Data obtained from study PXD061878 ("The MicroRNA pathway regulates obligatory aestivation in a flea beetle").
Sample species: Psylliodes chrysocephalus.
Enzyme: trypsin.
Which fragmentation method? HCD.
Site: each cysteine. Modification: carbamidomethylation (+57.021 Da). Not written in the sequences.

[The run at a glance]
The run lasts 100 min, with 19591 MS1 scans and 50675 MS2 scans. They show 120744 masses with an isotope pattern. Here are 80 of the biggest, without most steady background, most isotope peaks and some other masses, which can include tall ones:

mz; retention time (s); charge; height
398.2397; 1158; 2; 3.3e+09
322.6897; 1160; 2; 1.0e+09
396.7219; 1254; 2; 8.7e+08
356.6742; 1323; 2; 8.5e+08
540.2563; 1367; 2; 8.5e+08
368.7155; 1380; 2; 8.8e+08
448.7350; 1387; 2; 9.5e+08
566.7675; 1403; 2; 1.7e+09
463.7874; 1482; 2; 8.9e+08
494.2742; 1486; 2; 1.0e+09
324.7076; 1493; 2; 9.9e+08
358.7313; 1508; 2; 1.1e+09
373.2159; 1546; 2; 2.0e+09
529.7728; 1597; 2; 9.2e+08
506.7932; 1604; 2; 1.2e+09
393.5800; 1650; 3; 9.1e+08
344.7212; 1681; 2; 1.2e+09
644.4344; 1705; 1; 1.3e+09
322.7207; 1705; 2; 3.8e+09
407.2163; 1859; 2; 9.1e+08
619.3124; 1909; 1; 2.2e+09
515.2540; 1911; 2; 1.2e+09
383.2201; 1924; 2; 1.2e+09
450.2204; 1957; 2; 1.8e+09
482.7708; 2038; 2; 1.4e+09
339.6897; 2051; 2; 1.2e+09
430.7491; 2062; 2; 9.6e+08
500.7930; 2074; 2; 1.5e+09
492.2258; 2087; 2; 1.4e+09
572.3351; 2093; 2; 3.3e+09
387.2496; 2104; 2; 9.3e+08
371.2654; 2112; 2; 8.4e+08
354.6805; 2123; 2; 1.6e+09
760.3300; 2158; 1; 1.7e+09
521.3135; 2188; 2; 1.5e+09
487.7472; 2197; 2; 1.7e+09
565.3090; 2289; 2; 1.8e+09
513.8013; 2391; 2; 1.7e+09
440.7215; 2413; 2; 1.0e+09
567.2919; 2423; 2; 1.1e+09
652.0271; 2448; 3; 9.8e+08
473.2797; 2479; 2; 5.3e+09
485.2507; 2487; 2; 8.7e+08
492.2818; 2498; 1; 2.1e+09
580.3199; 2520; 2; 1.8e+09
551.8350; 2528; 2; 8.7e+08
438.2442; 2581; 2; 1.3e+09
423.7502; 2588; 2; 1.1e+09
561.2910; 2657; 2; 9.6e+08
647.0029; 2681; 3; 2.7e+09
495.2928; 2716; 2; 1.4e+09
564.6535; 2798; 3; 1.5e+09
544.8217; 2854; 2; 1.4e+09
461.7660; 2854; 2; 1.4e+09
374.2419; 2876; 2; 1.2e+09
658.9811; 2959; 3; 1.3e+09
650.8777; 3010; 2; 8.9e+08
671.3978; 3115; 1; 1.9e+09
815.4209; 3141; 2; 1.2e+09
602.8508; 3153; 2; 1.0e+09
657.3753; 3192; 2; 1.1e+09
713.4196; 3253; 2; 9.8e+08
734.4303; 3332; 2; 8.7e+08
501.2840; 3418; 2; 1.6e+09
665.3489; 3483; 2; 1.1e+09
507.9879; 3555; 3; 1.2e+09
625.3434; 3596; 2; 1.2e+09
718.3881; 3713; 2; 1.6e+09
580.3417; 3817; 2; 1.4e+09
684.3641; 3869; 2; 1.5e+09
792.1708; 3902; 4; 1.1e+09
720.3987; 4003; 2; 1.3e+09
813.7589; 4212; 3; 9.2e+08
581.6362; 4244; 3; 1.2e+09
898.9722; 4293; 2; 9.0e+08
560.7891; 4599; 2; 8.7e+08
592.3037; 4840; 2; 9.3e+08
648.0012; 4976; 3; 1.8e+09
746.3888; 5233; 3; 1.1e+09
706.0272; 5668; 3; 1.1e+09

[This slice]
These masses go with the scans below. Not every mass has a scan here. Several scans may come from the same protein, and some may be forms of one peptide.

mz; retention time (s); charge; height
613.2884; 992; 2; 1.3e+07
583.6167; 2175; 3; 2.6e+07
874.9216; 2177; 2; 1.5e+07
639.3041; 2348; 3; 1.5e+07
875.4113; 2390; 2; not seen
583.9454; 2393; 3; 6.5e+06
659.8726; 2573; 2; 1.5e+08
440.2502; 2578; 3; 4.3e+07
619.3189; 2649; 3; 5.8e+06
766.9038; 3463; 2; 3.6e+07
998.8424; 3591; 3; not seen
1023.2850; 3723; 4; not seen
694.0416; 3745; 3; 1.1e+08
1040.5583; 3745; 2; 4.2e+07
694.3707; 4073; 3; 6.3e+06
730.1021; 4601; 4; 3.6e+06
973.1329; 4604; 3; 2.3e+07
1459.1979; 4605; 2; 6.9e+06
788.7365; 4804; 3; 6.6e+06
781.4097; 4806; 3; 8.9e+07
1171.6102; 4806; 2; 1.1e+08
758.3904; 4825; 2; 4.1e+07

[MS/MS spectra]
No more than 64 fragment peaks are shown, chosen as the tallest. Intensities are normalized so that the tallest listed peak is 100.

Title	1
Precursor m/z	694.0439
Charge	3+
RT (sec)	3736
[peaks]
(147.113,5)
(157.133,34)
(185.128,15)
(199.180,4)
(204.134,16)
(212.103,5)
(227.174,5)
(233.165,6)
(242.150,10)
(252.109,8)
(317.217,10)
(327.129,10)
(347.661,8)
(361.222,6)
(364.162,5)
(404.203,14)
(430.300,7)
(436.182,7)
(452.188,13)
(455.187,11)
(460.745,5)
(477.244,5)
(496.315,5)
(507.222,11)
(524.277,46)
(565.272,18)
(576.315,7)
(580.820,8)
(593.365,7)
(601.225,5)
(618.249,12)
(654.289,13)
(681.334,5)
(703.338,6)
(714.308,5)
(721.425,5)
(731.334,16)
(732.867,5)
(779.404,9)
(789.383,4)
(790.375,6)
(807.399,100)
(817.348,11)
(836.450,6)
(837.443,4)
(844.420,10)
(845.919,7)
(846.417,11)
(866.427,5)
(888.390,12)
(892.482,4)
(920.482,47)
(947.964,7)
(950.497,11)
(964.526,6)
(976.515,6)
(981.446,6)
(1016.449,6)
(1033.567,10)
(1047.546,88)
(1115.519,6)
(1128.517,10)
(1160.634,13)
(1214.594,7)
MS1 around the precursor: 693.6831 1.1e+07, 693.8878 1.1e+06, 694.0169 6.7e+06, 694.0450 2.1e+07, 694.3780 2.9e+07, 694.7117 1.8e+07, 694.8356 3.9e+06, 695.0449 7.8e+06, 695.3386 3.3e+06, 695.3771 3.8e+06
Sequences that fit:
  HNAEIEIILPNDQYLLGK - 99%
Explained peaks:
807.399 → b7
1047.546 → y9
920.482 → b8
524.277 → y9^2
565.272 → b5
731.334 → internal-PNDQYL
204.134 → y2
404.203 → b7^2
1160.634 → y10
452.188 → b4
618.249 → internal-PNDQY
950.497 → y8
455.187 → internal-PNDQ
327.129 → internal-PND
317.217 → y3
1033.567 → b9
779.404 → a7
580.820 → y10^2
347.661 → b6^2
252.109 → b2
430.300 → y4
593.365 → y5
836.450 → y7
790.375 → b7-NH3
147.113 → y1
460.745 → b8^2
212.103 → internal-PN
721.425 → y6
227.174 → internal-II
892.482 → a8
199.180 → internal-II-CO
789.383 → b7-H2O

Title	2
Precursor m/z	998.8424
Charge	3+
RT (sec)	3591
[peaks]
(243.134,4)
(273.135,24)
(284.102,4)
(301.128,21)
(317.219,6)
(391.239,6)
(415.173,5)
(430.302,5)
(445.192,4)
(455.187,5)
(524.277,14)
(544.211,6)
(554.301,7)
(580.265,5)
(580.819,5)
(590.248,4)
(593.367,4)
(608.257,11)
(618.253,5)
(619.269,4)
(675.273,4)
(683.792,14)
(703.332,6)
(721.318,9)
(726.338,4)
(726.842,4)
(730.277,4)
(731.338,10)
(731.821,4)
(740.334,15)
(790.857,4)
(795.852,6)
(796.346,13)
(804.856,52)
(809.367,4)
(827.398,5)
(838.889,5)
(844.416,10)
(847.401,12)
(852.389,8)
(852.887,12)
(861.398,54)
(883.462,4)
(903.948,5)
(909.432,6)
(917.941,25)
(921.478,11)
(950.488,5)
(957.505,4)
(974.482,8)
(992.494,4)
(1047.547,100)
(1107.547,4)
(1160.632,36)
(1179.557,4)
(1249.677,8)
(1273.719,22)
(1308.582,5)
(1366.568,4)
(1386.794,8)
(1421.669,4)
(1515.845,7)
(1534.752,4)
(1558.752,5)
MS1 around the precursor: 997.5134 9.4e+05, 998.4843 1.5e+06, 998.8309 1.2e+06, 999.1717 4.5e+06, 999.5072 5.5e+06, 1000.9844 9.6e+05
Relative to scan 1, this peptide measures about 914.40 Da heavier. Recurring here: that scan's y3, y4, y5, y8, y9, y9^2, y10 and y10^2. Shifted by that mass, divided by the ion's charge: scan 1's b4 to 1366.568 (b12 here), b6^2 to 804.856 (b14^2 here), b7^2 to 861.398 (b15^2 here), b8^2 to 917.941 (b16^2 here).
Sequences that fit:
  NWNEADGKHNAEIEIILPNDQYLLGK - 90%
Explained peaks:
1047.547 → y9
861.398 → b15^2
804.856 → b14^2
1160.632 → y10
917.941 → b16^2
273.135 → a2
1273.719 → y11
301.128 → b2
740.334 → b13^2
683.792 → b12^2
524.277 → y9^2
796.346 → b14-NH3^2
852.887 → b15-NH3^2
731.338 → b13-H2O^2
974.482 → b17^2
1386.794 → y12
852.389 → b15-H2O^2
1515.845 → y13
544.211 → b4
909.432 → b16-NH3^2
317.219 → y3
795.852 → b14-H2O^2
580.819 → y10^2
618.253 → internal-PNDQY
415.173 → b3
430.302 → y4
455.187 → internal-PNDQ
950.488 → y8
730.277 → b6
731.821 → b13-NH3^2
243.134 → internal-EI
619.269 → b11^2
1366.568 → b12
284.102 → b2-NH3
675.273 → b12-NH3^2
593.367 → y5

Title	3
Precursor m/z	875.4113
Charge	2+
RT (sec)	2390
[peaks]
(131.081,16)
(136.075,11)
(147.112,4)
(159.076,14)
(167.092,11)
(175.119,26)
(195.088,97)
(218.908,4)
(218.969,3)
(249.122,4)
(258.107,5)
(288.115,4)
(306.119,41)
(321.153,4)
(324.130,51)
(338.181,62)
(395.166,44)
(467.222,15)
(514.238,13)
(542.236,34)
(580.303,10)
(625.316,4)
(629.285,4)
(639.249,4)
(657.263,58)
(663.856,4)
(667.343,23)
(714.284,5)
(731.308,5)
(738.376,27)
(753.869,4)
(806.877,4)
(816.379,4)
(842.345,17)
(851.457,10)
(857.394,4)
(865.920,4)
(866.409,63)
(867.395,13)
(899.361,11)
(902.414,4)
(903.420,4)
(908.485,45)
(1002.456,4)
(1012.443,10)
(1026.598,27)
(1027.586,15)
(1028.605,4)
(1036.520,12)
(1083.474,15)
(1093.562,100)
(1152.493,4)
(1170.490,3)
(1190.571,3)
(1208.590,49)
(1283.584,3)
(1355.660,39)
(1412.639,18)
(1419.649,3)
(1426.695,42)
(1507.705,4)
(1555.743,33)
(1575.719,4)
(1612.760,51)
Sequences that fit:
  HGEAFN[Deamidated]GQGLASLEYR - 99%
Explained peaks:
1093.562 → y10
195.088 → b2
866.409 → p-H2O^2
338.181 → y2
657.263 → b6
1612.760 → y15
324.130 → b3
1208.590 → y11
908.485 → y8
395.166 → b4
1426.695 → y13
306.119 → b3-H2O
1355.660 → y12
542.236 → b5
1555.743 → y14
738.376 → y6
175.119 → y1
667.343 → y5
1412.639 → b14
842.345 → b8
131.081 → internal-AS-CO
1083.474 → b11
467.222 → y3
159.076 → internal-AS
514.238 → a5
136.075 → imm Y
167.092 → a2
899.361 → b9
1012.443 → b10
580.303 → y4
851.457 → y7
258.107 → internal-GEA
714.284 → b7
806.877 → y15^2
1575.719 → b15
321.153 → y2-NH3
1152.493 → b12-H2O
639.249 → b6-H2O
1190.571 → y11-H2O
1283.584 → b13

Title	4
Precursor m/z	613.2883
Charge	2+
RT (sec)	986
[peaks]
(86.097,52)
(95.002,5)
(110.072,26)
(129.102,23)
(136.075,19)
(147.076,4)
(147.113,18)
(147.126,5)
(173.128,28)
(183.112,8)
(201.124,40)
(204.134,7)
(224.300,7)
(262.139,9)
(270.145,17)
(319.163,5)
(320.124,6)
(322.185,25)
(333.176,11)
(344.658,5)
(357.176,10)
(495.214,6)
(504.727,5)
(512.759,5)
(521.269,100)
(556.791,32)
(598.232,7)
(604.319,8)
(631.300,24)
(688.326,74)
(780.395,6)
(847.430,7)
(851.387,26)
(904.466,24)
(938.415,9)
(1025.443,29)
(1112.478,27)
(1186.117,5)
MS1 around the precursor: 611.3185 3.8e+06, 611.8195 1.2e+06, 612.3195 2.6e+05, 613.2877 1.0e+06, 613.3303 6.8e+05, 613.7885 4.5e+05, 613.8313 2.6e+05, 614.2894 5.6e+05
Sequences that fit:
  LSSSYGPNTDGK - 99%
Explained peaks:
688.326 → y7
86.097 → imm L/I
201.124 → b2
1025.443 → y10
173.128 → a2
1112.478 → y11
851.387 → y8
631.300 → y6
129.102 → y1-H2O
136.075 → imm Y
147.113 → y1
270.145 → b3-H2O
357.176 → b4-H2O
938.415 → y9
183.112 → b2-H2O
204.134 → y2
319.163 → y3

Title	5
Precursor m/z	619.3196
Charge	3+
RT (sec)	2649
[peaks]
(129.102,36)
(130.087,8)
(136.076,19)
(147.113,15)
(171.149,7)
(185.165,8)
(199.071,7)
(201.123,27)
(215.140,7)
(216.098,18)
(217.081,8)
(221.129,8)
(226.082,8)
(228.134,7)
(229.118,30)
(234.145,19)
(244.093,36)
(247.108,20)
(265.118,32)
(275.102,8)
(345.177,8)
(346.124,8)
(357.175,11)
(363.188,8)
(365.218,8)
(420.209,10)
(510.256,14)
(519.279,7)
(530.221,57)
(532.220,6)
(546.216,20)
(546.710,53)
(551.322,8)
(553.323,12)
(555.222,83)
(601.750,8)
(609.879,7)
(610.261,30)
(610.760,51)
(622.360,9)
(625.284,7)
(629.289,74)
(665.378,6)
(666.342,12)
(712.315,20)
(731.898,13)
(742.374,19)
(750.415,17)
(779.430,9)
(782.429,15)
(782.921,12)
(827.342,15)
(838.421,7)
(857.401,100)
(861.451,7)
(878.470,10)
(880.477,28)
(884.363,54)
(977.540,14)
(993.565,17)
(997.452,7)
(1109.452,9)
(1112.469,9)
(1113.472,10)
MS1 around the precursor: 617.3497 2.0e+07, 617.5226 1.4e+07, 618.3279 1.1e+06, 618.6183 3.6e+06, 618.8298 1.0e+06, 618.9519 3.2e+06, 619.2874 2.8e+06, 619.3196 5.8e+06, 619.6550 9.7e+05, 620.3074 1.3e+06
Sequences that fit:
  EYTDELKVQGAASVFAK - 99%
Explained peaks:
129.102 → y1-H2O
265.118 → a2
201.123 → y2-NH3
136.076 → imm Y
750.415 → y8
782.429 → y15^2
147.113 → y1
977.540 → y10
731.898 → y14^2
553.323 → y11^2
878.470 → y9
622.360 → y6
130.087 → y1-NH3
365.218 → y3
551.322 → y5
275.102 → b2-H2O
861.451 → y9-NH3
665.378 → y13-H2O^2
Looks chimeric with: NEITLFVGSEK (2+, m/z 618.83): b2 244.093, b3 357.175, y3 363.188, y4 420.209, y5 519.279, y6 666.342, y7 779.430, y8 880.477, y9 993.565

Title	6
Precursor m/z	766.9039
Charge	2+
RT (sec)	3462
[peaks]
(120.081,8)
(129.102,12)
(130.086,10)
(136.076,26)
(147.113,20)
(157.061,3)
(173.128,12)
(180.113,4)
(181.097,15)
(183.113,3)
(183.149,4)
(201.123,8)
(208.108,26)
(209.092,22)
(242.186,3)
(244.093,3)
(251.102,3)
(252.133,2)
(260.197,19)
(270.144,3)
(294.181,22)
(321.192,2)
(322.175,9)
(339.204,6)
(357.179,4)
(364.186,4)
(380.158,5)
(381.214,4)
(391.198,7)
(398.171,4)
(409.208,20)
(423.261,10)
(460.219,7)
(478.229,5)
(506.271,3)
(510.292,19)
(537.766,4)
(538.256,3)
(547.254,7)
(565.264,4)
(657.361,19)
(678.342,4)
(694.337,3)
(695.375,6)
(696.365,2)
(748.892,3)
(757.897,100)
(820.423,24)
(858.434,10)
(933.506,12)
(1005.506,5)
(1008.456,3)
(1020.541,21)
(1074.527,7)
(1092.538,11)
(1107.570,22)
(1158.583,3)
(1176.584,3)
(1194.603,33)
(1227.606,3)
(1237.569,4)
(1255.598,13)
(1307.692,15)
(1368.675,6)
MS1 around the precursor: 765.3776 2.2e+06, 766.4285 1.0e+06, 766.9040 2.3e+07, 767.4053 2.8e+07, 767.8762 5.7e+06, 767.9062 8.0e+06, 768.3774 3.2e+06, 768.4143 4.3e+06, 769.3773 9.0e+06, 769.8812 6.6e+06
Sequences that fit:
  QPISSSLYFSYLK - 99%
Explained peaks:
757.897 → p-H2O^2
1194.603 → y10
208.108 → b2-H2O
136.076 → imm Y
820.423 → y6
209.092 → b2-NH3
1107.570 → y9
1020.541 → y8
409.208 → b4-NH3
147.113 → y1
260.197 → y2
510.292 → y4
657.361 → y5
1307.692 → y11
1255.598 → b11-H2O
173.128 → internal-IS-CO
129.102 → y1-H2O
933.506 → y7
1092.538 → b10-H2O
423.261 → y3
130.086 → y1-NH3
858.434 → b8-H2O
322.175 → b3-NH3
201.123 → internal-IS
120.081 → imm F
695.375 → b7-H2O
1368.675 → b12-H2O
339.204 → b3
1005.506 → b9-H2O
380.158 → internal-YFS-H2O
364.186 → internal-SLY
398.171 → internal-YFS
242.186 → y2-H2O
183.113 → internal-IS-H2O
1176.584 → y10-H2O
251.102 → internal-SY
321.192 → b3-H2O

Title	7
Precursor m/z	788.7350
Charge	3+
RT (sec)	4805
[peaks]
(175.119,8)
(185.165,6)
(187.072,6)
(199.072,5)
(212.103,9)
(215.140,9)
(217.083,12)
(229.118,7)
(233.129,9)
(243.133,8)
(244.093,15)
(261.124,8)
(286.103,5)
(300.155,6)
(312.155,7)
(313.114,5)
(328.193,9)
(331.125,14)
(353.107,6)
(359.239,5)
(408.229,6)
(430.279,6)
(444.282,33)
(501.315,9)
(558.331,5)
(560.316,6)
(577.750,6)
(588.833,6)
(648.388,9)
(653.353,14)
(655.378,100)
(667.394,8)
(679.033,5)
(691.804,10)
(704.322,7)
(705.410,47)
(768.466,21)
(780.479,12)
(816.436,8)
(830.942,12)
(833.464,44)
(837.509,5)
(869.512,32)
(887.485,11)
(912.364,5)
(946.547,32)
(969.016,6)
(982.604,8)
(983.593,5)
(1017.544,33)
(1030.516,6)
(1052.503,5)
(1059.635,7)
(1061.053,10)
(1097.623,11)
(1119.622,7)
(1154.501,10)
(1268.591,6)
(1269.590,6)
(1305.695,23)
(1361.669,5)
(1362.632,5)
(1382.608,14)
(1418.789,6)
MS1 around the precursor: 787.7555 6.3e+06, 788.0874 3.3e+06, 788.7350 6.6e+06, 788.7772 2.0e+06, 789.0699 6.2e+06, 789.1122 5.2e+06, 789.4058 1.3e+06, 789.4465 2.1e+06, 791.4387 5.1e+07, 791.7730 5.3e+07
Sequences that fit:
  GGESPYLGEIELDLTLPNPSLK plus a sodium ion in place of a proton (+21.982 Da), site not determined - 90%
Explained peaks:
655.378 → y6
1017.544 → y18^2
444.282 → y4
869.512 → y8
768.466 → y7
244.093 → b3
331.125 → b4
1382.608 → b13
830.942 → y15^2
217.083 → internal-ES
1097.623 → y10
887.485 → y16^2
1061.053 → y19^2
1154.501 → b11
233.129 → internal-PY-CO
328.193 → y6^2
215.140 → internal-LT
212.103 → internal-PN
261.124 → internal-PY
982.604 → y9
243.133 → internal-IE
704.322 → b7
229.118 → internal-LD
969.016 → y17^2
187.072 → internal-GE
558.331 → y5
313.114 → b4-H2O
912.364 → b9
199.072 → internal-ES-H2O

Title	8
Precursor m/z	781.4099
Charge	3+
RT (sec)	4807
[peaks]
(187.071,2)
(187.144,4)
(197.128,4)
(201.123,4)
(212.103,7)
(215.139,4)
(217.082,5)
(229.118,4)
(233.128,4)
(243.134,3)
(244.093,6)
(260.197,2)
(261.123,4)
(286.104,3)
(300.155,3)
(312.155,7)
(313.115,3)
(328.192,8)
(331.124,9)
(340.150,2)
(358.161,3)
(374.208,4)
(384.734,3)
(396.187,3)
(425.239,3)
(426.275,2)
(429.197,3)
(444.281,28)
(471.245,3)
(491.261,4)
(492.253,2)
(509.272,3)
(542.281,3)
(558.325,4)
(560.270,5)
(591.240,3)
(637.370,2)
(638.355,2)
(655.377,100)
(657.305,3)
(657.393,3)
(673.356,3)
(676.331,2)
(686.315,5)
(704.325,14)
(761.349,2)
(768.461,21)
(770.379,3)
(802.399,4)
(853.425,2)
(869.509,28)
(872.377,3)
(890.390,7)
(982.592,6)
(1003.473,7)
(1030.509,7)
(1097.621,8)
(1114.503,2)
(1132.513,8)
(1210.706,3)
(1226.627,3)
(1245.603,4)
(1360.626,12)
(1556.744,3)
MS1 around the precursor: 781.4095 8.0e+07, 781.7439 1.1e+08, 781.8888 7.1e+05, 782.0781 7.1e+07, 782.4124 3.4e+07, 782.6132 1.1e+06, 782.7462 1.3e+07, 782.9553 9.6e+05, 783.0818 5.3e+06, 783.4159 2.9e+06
Against scan 7, this peptide measures about 21.98 Da lighter. The peaks in common include scan 7's y4, y5, y6, y6^2, y7, y8, y9 and y10. Moved by the same mass: scan 7's b9 to 890.390, b11 to 1132.513, b13 to 1360.626.
Sequences that fit:
  GGESPYLGEIELDLTLPNPSLK - 99%
Explained peaks:
655.377 → y6
444.281 → y4
869.509 → y8
768.461 → y7
704.325 → b7
1360.626 → b13
331.124 → b4
1132.513 → b11
1097.621 → y10
328.192 → y6^2
212.103 → internal-PN
1003.473 → b10
890.390 → b9
982.592 → y9
244.093 → b3
217.082 → internal-ES
686.315 → b7-H2O
560.270 → internal-PYLGE
558.325 → y5
187.144 → internal-LT-CO
201.123 → internal-SL
261.123 → internal-PY
1245.603 → b12
229.118 → internal-LD
374.208 → internal-PYL
215.139 → internal-LT
197.128 → internal-LT-H2O
233.128 → internal-PY-CO
509.272 → internal-PNPSL
591.240 → b6
300.155 → internal-LGE
673.356 → internal-PYLGEI
243.134 → internal-EI
358.161 → internal-ELD
396.187 → internal-PNPS
429.197 → internal-GEIE
1556.744 → b15-H2O
313.115 → b4-H2O
872.377 → b9-H2O
471.245 → internal-IELD
384.734 → y7^2
1210.706 → y11
676.331 → a7
426.275 → y4-H2O
638.355 → y6-NH3
761.349 → b8
637.370 → y6-H2O
187.071 → internal-GE
340.150 → internal-ELD-H2O
1114.503 → b11-H2O
260.197 → y2

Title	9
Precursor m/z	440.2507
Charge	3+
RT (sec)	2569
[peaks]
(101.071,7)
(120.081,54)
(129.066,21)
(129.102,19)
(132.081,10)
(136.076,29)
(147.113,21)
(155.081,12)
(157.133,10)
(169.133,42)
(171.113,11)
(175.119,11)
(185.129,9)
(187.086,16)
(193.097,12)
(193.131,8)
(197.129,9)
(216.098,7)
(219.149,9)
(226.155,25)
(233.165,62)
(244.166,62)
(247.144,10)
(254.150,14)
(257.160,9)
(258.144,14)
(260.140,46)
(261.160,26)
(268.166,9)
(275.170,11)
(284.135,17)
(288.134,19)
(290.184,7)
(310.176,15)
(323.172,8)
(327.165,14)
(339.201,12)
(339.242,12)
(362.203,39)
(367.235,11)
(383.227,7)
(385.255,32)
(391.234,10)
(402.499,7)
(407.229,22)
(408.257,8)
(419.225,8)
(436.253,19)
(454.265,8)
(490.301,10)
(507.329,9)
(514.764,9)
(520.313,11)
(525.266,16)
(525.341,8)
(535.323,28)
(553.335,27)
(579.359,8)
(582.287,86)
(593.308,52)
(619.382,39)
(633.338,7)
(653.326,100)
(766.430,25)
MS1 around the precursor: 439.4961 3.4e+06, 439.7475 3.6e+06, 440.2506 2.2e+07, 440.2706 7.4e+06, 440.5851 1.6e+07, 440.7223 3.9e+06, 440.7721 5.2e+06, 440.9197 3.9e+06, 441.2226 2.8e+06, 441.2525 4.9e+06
Sequences that fit:
  LGPVSVIAGYSQK - 99%
Explained peaks:
653.326 → y6
582.287 → y5
362.203 → y3
136.076 → imm Y
535.323 → b6-H2O
553.335 → b6
147.113 → y1
436.253 → b5-H2O
129.102 → y1-H2O
525.266 → y4
258.144 → y2-NH3
327.165 → y6^2
254.150 → internal-GPV
339.242 → a4
171.113 → b2
367.235 → b4
275.170 → y2
257.160 → y2-H2O
268.166 → b3
525.341 → a6
454.265 → b5
101.071 → imm Q
383.227 → internal-PVSV

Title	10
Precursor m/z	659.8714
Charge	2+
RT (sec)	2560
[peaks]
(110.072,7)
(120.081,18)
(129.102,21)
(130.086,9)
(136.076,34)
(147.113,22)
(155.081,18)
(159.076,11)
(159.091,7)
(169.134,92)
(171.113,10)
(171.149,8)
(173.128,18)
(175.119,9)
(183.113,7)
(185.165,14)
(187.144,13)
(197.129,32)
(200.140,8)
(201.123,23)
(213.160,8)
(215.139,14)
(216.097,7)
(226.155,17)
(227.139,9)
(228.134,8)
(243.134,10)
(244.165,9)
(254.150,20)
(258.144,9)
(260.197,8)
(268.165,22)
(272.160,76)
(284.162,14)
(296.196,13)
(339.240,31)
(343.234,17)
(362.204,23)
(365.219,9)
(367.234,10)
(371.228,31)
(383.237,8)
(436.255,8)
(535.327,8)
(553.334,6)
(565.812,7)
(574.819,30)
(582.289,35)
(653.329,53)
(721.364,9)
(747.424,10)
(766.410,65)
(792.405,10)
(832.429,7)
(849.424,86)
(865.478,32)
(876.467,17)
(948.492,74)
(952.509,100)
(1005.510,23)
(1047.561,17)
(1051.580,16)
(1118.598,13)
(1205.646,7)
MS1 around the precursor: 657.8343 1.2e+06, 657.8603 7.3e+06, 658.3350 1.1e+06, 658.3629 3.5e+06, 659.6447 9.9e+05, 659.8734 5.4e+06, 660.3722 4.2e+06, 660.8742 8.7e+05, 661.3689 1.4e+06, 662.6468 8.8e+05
Same neutral mass as scan 9, in a different charge state and at about the same time. Shared peaks include scan 9's b2, b3, b4, b6, y1, y3, y5 and y6.
Sequences that fit:
  LGPVSVIAGYSQK - 99%
Explained peaks:
952.509 → y9
766.410 → y7
653.329 → y6
582.289 → y5
136.076 → imm Y
865.478 → y8
371.228 → internal-SVIA
339.240 → a4
574.819 → y11^2
362.204 → y3
268.165 → b3
147.113 → y1
129.102 → y1-H2O
254.150 → internal-GPV
1051.580 → y10
284.162 → internal-PVS
171.113 → b2
367.234 → b4
130.086 → y1-NH3
258.144 → y2-NH3
436.255 → b5-H2O
535.327 → b6-H2O
1205.646 → y12
565.812 → y11-H2O^2
553.334 → b6

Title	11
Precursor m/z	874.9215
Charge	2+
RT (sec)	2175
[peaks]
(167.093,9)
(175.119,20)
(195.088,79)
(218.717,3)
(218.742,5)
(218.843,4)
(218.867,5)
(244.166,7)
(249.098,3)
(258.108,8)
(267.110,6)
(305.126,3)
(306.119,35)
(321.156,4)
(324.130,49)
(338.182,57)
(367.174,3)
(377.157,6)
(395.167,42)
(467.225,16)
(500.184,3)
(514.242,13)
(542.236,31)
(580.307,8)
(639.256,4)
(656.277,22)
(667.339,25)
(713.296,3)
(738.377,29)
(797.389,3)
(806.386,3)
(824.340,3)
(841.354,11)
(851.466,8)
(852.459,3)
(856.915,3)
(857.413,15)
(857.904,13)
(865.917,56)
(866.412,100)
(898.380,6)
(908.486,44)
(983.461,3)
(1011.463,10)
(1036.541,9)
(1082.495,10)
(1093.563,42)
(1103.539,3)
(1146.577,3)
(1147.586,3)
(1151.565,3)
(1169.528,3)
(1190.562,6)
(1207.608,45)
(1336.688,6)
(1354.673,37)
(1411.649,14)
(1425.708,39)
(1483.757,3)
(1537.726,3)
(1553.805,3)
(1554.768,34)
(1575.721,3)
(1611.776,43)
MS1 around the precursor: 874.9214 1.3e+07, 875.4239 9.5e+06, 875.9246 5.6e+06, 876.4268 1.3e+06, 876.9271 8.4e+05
Relative to scan 3, the neutral mass is about 0.98 Da lighter. The peaks in common include scan 3's y2, y3, y4, y5, y6, y7, y8 and y10. Shifted by that mass: that scan's b6 to 656.277, b7 to 713.296, b8 to 841.354, b9 to 898.380, b10 to 1011.463.
Sequences that fit:
  HGEAFNGQGLASLEYR - 99%
Explained peaks:
866.412 → p-NH3^2
195.088 → b2
338.182 → y2
865.917 → p-H2O^2
324.130 → b3
1207.608 → y11
908.486 → y8
1611.776 → y15
1093.563 → y10
395.167 → b4
1425.708 → y13
1354.673 → y12
306.119 → b3-H2O
542.236 → b5
738.377 → y6
667.339 → y5
656.277 → b6
175.119 → y1
467.225 → y3
1411.649 → b14
514.242 → a5
841.354 → b8
1011.463 → b10
1082.495 → b11
1036.541 → y9
167.093 → a2
258.108 → internal-GEA
851.466 → y7
580.307 → y4
377.157 → b4-H2O
898.380 → b9
321.156 → y2-NH3
639.256 → b6-NH3
1537.726 → y14-NH3
367.174 → a4
806.386 → y15^2
713.296 → b7
797.389 → y15-H2O^2
1169.528 → b12

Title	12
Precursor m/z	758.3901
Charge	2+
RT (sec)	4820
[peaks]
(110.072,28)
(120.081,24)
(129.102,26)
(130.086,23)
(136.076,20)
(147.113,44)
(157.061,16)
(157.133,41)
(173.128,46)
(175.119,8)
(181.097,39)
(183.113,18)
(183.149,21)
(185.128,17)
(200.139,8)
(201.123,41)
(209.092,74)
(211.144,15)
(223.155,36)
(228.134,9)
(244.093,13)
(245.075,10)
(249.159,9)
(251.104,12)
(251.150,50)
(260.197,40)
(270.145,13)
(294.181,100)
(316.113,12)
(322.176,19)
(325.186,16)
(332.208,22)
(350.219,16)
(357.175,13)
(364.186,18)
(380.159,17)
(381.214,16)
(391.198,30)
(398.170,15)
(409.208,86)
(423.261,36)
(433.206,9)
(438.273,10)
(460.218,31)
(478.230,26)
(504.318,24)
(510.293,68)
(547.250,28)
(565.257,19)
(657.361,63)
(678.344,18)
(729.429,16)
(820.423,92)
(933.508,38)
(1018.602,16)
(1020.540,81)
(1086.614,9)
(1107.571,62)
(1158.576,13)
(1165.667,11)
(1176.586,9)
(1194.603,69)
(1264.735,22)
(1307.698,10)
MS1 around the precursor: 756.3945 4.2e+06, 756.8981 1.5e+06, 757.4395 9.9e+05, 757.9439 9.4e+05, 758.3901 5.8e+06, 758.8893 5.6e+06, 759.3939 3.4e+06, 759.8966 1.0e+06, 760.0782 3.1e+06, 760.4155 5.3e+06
Relative to scan 6, the neutral mass is about 17.03 Da lighter. The peaks in common include scan 6's y4, y5, y6, y7, y8, y9, y10 and y11. Moved by the same mass: scan 6's b3 to 322.176.
Sequences that fit:
  [Gln->pyro-Glu]-QPISSSLYFSYLK - 99%
Explained peaks:
294.181 → a3
820.423 → y6
409.208 → b4
1020.540 → y8
209.092 → b2
1194.603 → y10
510.293 → y4
657.361 → y5
1107.571 → y9
173.128 → internal-IS-CO
147.113 → y1
201.123 → internal-IS
260.197 → y2
181.097 → a2
933.508 → y7
423.261 → y3
391.198 → b4-H2O
129.102 → y1-H2O
478.230 → b5-H2O
120.081 → imm F
130.086 → y1-NH3
183.149 → internal-PI-CO
136.076 → imm Y
565.257 → b6-H2O
322.176 → b3
364.186 → internal-SLY
183.113 → internal-IS-H2O
678.344 → b7-H2O
380.159 → internal-YFS-H2O
381.214 → a4
398.170 → internal-YFS
211.144 → internal-PI
251.104 → internal-SY
1307.698 → y11
1176.586 → y10-H2O

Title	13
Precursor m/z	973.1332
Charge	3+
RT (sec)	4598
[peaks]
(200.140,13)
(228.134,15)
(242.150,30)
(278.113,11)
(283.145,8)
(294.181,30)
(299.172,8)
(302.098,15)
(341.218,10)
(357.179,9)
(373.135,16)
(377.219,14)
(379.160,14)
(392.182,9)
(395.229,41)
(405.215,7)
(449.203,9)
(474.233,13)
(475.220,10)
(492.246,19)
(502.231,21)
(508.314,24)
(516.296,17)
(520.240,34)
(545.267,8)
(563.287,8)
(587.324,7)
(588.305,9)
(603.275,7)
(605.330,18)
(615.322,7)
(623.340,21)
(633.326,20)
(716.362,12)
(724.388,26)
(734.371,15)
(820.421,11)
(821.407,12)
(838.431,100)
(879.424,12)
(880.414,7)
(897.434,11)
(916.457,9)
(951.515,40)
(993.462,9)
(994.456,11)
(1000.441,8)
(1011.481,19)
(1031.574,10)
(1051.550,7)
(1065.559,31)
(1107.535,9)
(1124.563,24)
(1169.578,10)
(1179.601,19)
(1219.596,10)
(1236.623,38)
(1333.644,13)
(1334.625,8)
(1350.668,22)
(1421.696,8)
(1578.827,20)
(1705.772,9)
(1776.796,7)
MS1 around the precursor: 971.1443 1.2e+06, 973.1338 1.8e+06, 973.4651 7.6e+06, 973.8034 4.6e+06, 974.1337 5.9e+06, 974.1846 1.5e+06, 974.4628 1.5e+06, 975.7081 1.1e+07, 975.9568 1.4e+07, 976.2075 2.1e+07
Sequences that fit:
  AGLYDITYNIAADDANGNNINTDLTFK - 99%
Explained peaks:
838.431 → y7
395.229 → y3
951.515 → y8
1236.623 → y11
520.240 → b5
1065.559 → y9
242.150 → b3
294.181 → y2
724.388 → y6
1124.563 → b10
508.314 → y4
1350.668 → y12
623.340 → y5
502.231 → b5-H2O
633.326 → b6
492.246 → a5
1179.601 → y10
1011.481 → b9
605.330 → y5-H2O
373.135 → internal-AADD
228.134 → internal-NI
734.371 → b7
302.098 → internal-ADD
379.160 → internal-TYN
377.219 → y3-H2O
1333.644 → y12-NH3
200.140 → internal-NI-CO
879.424 → b8-H2O
821.407 → y7-NH3
716.362 → b7-H2O
897.434 → b8
278.113 → internal-YN
820.421 → y7-H2O
994.456 → b9-NH3
1219.596 → y11-NH3
392.182 → internal-LYD
1107.535 → b10-NH3
993.462 → b9-H2O
449.203 → internal-GLYD
1705.772 → y16-NH3
1421.696 → y13
299.172 → internal-NIA
405.215 → b4
1776.796 → y17-NH3

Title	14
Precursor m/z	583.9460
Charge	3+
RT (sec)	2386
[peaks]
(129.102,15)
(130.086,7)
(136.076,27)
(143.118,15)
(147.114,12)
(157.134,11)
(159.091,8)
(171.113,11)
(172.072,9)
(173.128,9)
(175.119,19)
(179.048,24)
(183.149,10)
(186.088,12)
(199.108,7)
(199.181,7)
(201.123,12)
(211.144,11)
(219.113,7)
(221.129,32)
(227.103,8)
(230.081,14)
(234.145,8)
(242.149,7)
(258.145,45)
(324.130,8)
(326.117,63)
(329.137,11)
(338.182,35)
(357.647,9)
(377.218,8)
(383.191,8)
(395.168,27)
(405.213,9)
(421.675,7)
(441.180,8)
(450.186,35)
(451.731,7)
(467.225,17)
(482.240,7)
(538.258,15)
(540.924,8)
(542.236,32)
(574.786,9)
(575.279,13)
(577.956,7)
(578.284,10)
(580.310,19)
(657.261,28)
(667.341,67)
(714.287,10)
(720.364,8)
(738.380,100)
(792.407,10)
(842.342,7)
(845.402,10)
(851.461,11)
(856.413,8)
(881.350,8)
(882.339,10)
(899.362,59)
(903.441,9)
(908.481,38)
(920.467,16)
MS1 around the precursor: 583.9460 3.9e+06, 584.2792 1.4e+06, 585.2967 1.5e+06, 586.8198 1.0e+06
The same neutral mass as scan 3, in a different charge state and at about the same time. Shared peaks include scan 3's y1, y2, y3, y4, y5, y6, y7 and y8.
Sequences that fit:
  HGEAFN[Deamidated]GQGLASLEYR - 99%
Explained peaks:
738.380 → y6
667.341 → y5
899.362 → b9
908.481 → y8
338.182 → y2
450.186 → b9^2
542.236 → b5
657.261 → b6
136.076 → imm Y
395.168 → b4
175.119 → y1
580.310 → y4
467.225 → y3
538.258 → y15^3
143.118 → internal-GL-CO
186.088 → internal-GQ
201.123 → internal-SL
329.137 → b6^2
171.113 → internal-GL
851.461 → y7
714.287 → b7
882.339 → b9-NH3
357.647 → b7^2
173.128 → internal-SL-CO
324.130 → b3
881.350 → b9-H2O
441.180 → b9-H2O^2
720.364 → y6-H2O
842.342 → b8
219.113 → internal-AF
242.149 → internal-GLA
421.675 → b8^2

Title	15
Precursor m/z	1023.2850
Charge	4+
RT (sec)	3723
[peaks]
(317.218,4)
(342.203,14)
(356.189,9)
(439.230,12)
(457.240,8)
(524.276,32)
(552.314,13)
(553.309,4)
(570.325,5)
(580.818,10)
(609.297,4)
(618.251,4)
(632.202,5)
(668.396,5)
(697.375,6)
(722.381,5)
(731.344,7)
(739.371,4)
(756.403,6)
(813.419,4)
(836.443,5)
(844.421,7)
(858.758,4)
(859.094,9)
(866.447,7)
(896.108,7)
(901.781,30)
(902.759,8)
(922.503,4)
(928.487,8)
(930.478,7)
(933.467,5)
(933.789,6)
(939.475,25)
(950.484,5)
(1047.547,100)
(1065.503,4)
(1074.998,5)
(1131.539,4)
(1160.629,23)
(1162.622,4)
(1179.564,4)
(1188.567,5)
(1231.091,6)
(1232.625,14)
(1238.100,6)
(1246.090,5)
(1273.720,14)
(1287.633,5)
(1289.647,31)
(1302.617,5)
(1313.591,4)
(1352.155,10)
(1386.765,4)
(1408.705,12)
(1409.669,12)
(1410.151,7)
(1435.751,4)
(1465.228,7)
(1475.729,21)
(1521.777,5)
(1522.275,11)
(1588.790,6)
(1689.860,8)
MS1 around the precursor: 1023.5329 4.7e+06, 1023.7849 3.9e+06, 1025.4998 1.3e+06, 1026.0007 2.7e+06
Sequences that fit:
  VLEVNLQGNKNWNEADGKHNAEIEIILPNDQYLLGK as its M+1 isotope - 90%
Explained peaks:
1047.547 → y9
524.276 → y9^2
901.781 → b24^3
939.475 → b25^3
1160.629 → y10
1273.720 → y11
342.203 → b3
1408.705 → b25^2
1522.275 → b27^2 isotope
580.818 → y10^2
1352.155 → b24^2
356.189 → internal-NLQ
859.094 → b23^3 isotope
1465.228 → b26^2
1231.091 → b22^2
1287.633 → b23^2
668.396 → b6
950.484 → y8
933.467 → y8-NH3
1521.777 → b27^2
836.443 → y7
317.218 → y3
1065.503 → b19-NH3^2
858.758 → b23^3
618.251 → internal-PNDQY

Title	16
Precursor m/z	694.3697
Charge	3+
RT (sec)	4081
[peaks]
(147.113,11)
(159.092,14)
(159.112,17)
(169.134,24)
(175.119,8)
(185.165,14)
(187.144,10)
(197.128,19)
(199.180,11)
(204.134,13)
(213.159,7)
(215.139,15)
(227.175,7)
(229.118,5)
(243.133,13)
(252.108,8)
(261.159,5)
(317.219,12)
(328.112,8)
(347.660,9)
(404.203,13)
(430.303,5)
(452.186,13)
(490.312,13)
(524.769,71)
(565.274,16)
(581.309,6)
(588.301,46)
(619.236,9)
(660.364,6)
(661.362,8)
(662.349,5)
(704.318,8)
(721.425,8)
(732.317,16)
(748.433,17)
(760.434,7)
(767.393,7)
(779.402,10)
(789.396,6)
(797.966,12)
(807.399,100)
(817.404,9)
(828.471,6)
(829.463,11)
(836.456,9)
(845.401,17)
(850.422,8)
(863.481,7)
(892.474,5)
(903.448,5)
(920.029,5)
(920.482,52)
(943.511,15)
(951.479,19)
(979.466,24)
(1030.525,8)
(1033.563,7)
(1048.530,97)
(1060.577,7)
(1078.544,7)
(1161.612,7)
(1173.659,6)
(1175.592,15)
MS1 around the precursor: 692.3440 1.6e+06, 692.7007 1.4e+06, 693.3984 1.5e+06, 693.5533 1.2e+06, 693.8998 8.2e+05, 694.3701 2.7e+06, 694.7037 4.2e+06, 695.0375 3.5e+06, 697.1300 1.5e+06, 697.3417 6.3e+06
Against scan 1, the neutral mass is about 0.98 Da heavier. Shared peaks include scan 1's b8, b9, y1, y2, y3, y4, y6 and y7. Shifted by that mass, divided by the ion's charge: that scan's y8 to 951.479, y9 to 1048.530, y9^2 to 524.769, y10 to 1161.612, y10^2 to 581.309.
Sequences that fit:
  HNAEIEIILPN[Deamidated]DQYLLGK - 98%
Explained peaks:
807.399 → b7
1048.530 → y9
524.769 → y9^2
920.482 → b8
951.479 → y8
159.112 → y3^2
565.274 → b5
732.317 → internal-PN[Deamidated]DQYL
215.139 → internal-EI-CO
452.186 → b4
204.134 → y2
404.203 → b7^2
243.133 → internal-EI
317.219 → y3
199.180 → internal-II-CO
147.113 → y1
779.402 → a7
347.660 → b6^2
836.456 → y7
817.404 → b14-H2O^2
619.236 → internal-PN[Deamidated]DQY
1030.525 → y9-H2O
328.112 → internal-PN[Deamidated]D
252.108 → b2
721.425 → y6
1033.563 → b9
227.175 → internal-II
1161.612 → y10
789.396 → b7-H2O
581.309 → y10^2
903.448 → b8-NH3
430.303 → y4

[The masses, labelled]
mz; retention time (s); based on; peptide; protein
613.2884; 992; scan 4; LSSSYGPNTDGK; Apolipophorin (A0A9P0CET2)
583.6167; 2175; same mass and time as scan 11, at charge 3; HGEAFNGQGLASLEYR; Apolipophorin (A0A9P0CET2)
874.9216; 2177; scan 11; HGEAFNGQGLASLEYR; Apolipophorin (A0A9P0CET2)
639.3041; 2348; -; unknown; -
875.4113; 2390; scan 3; HGEAFN[Deamidated]GQGLASLEYR; Apolipophorin (A0A9P0CET2)
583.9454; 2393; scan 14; HGEAFN[Deamidated]GQGLASLEYR; Apolipophorin (A0A9P0CET2)
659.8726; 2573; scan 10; LGPVSVIAGYSQK; Apolipophorin (A0A9P0CET2)
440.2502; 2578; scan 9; LGPVSVIAGYSQK; Apolipophorin (A0A9P0CET2)
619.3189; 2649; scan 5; EYTDELKVQGAASVFAK; Apolipophorin (A0A9P0CET2)
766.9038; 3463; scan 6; QPISSSLYFSYLK; Apolipophorin (A0A9P0CET2)
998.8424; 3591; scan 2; NWNEADGKHNAEIEIILPNDQYLLGK; Apolipophorin (A0A9P0CET2)
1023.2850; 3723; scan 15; VLEVNLQGNKNWNEADGKHNAEIEIILPNDQYLLGK as its M+1 isotope; Apolipophorin (A0A9P0CET2)
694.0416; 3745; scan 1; HNAEIEIILPNDQYLLGK; Apolipophorin (A0A9P0CET2)
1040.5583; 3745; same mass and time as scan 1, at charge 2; HNAEIEIILPNDQYLLGK; Apolipophorin (A0A9P0CET2)
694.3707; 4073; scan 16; HNAEIEIILPN[Deamidated]DQYLLGK; Apolipophorin (A0A9P0CET2)
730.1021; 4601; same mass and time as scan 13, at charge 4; AGLYDITYNIAADDANGNNINTDLTFK; Apolipophorin (A0A9P0CET2)
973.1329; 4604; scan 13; AGLYDITYNIAADDANGNNINTDLTFK; Apolipophorin (A0A9P0CET2)
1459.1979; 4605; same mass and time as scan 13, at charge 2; AGLYDITYNIAADDANGNNINTDLTFK; Apolipophorin (A0A9P0CET2)
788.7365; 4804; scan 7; GGESPYLGEIELDLTLPNPSLK and a sodium ion in place of a proton (+21.982 Da), position not fixed by the fragments; Apolipophorin (A0A9P0CET2)
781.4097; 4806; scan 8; GGESPYLGEIELDLTLPNPSLK; Apolipophorin (A0A9P0CET2)
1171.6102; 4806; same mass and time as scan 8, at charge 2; GGESPYLGEIELDLTLPNPSLK; Apolipophorin (A0A9P0CET2)
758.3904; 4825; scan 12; [Gln->pyro-Glu]-QPISSSLYFSYLK; Apolipophorin (A0A9P0CET2)

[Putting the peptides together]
- Scans 1, 2, 3, 4, 5, 6, 7, 8, 9, 10, 11, 12, 13, 14, 15 and 16: 10 peptides of Apolipophorin (PSYICH_LOCUS3168, A0A9P0CET2). These scans cover residues 1511-1546, 1554-1569, 1592-1618, 1641-1653, 1660-1671, 1680-1701, 1716-1732 and 1765-1777 of its 3356 residues.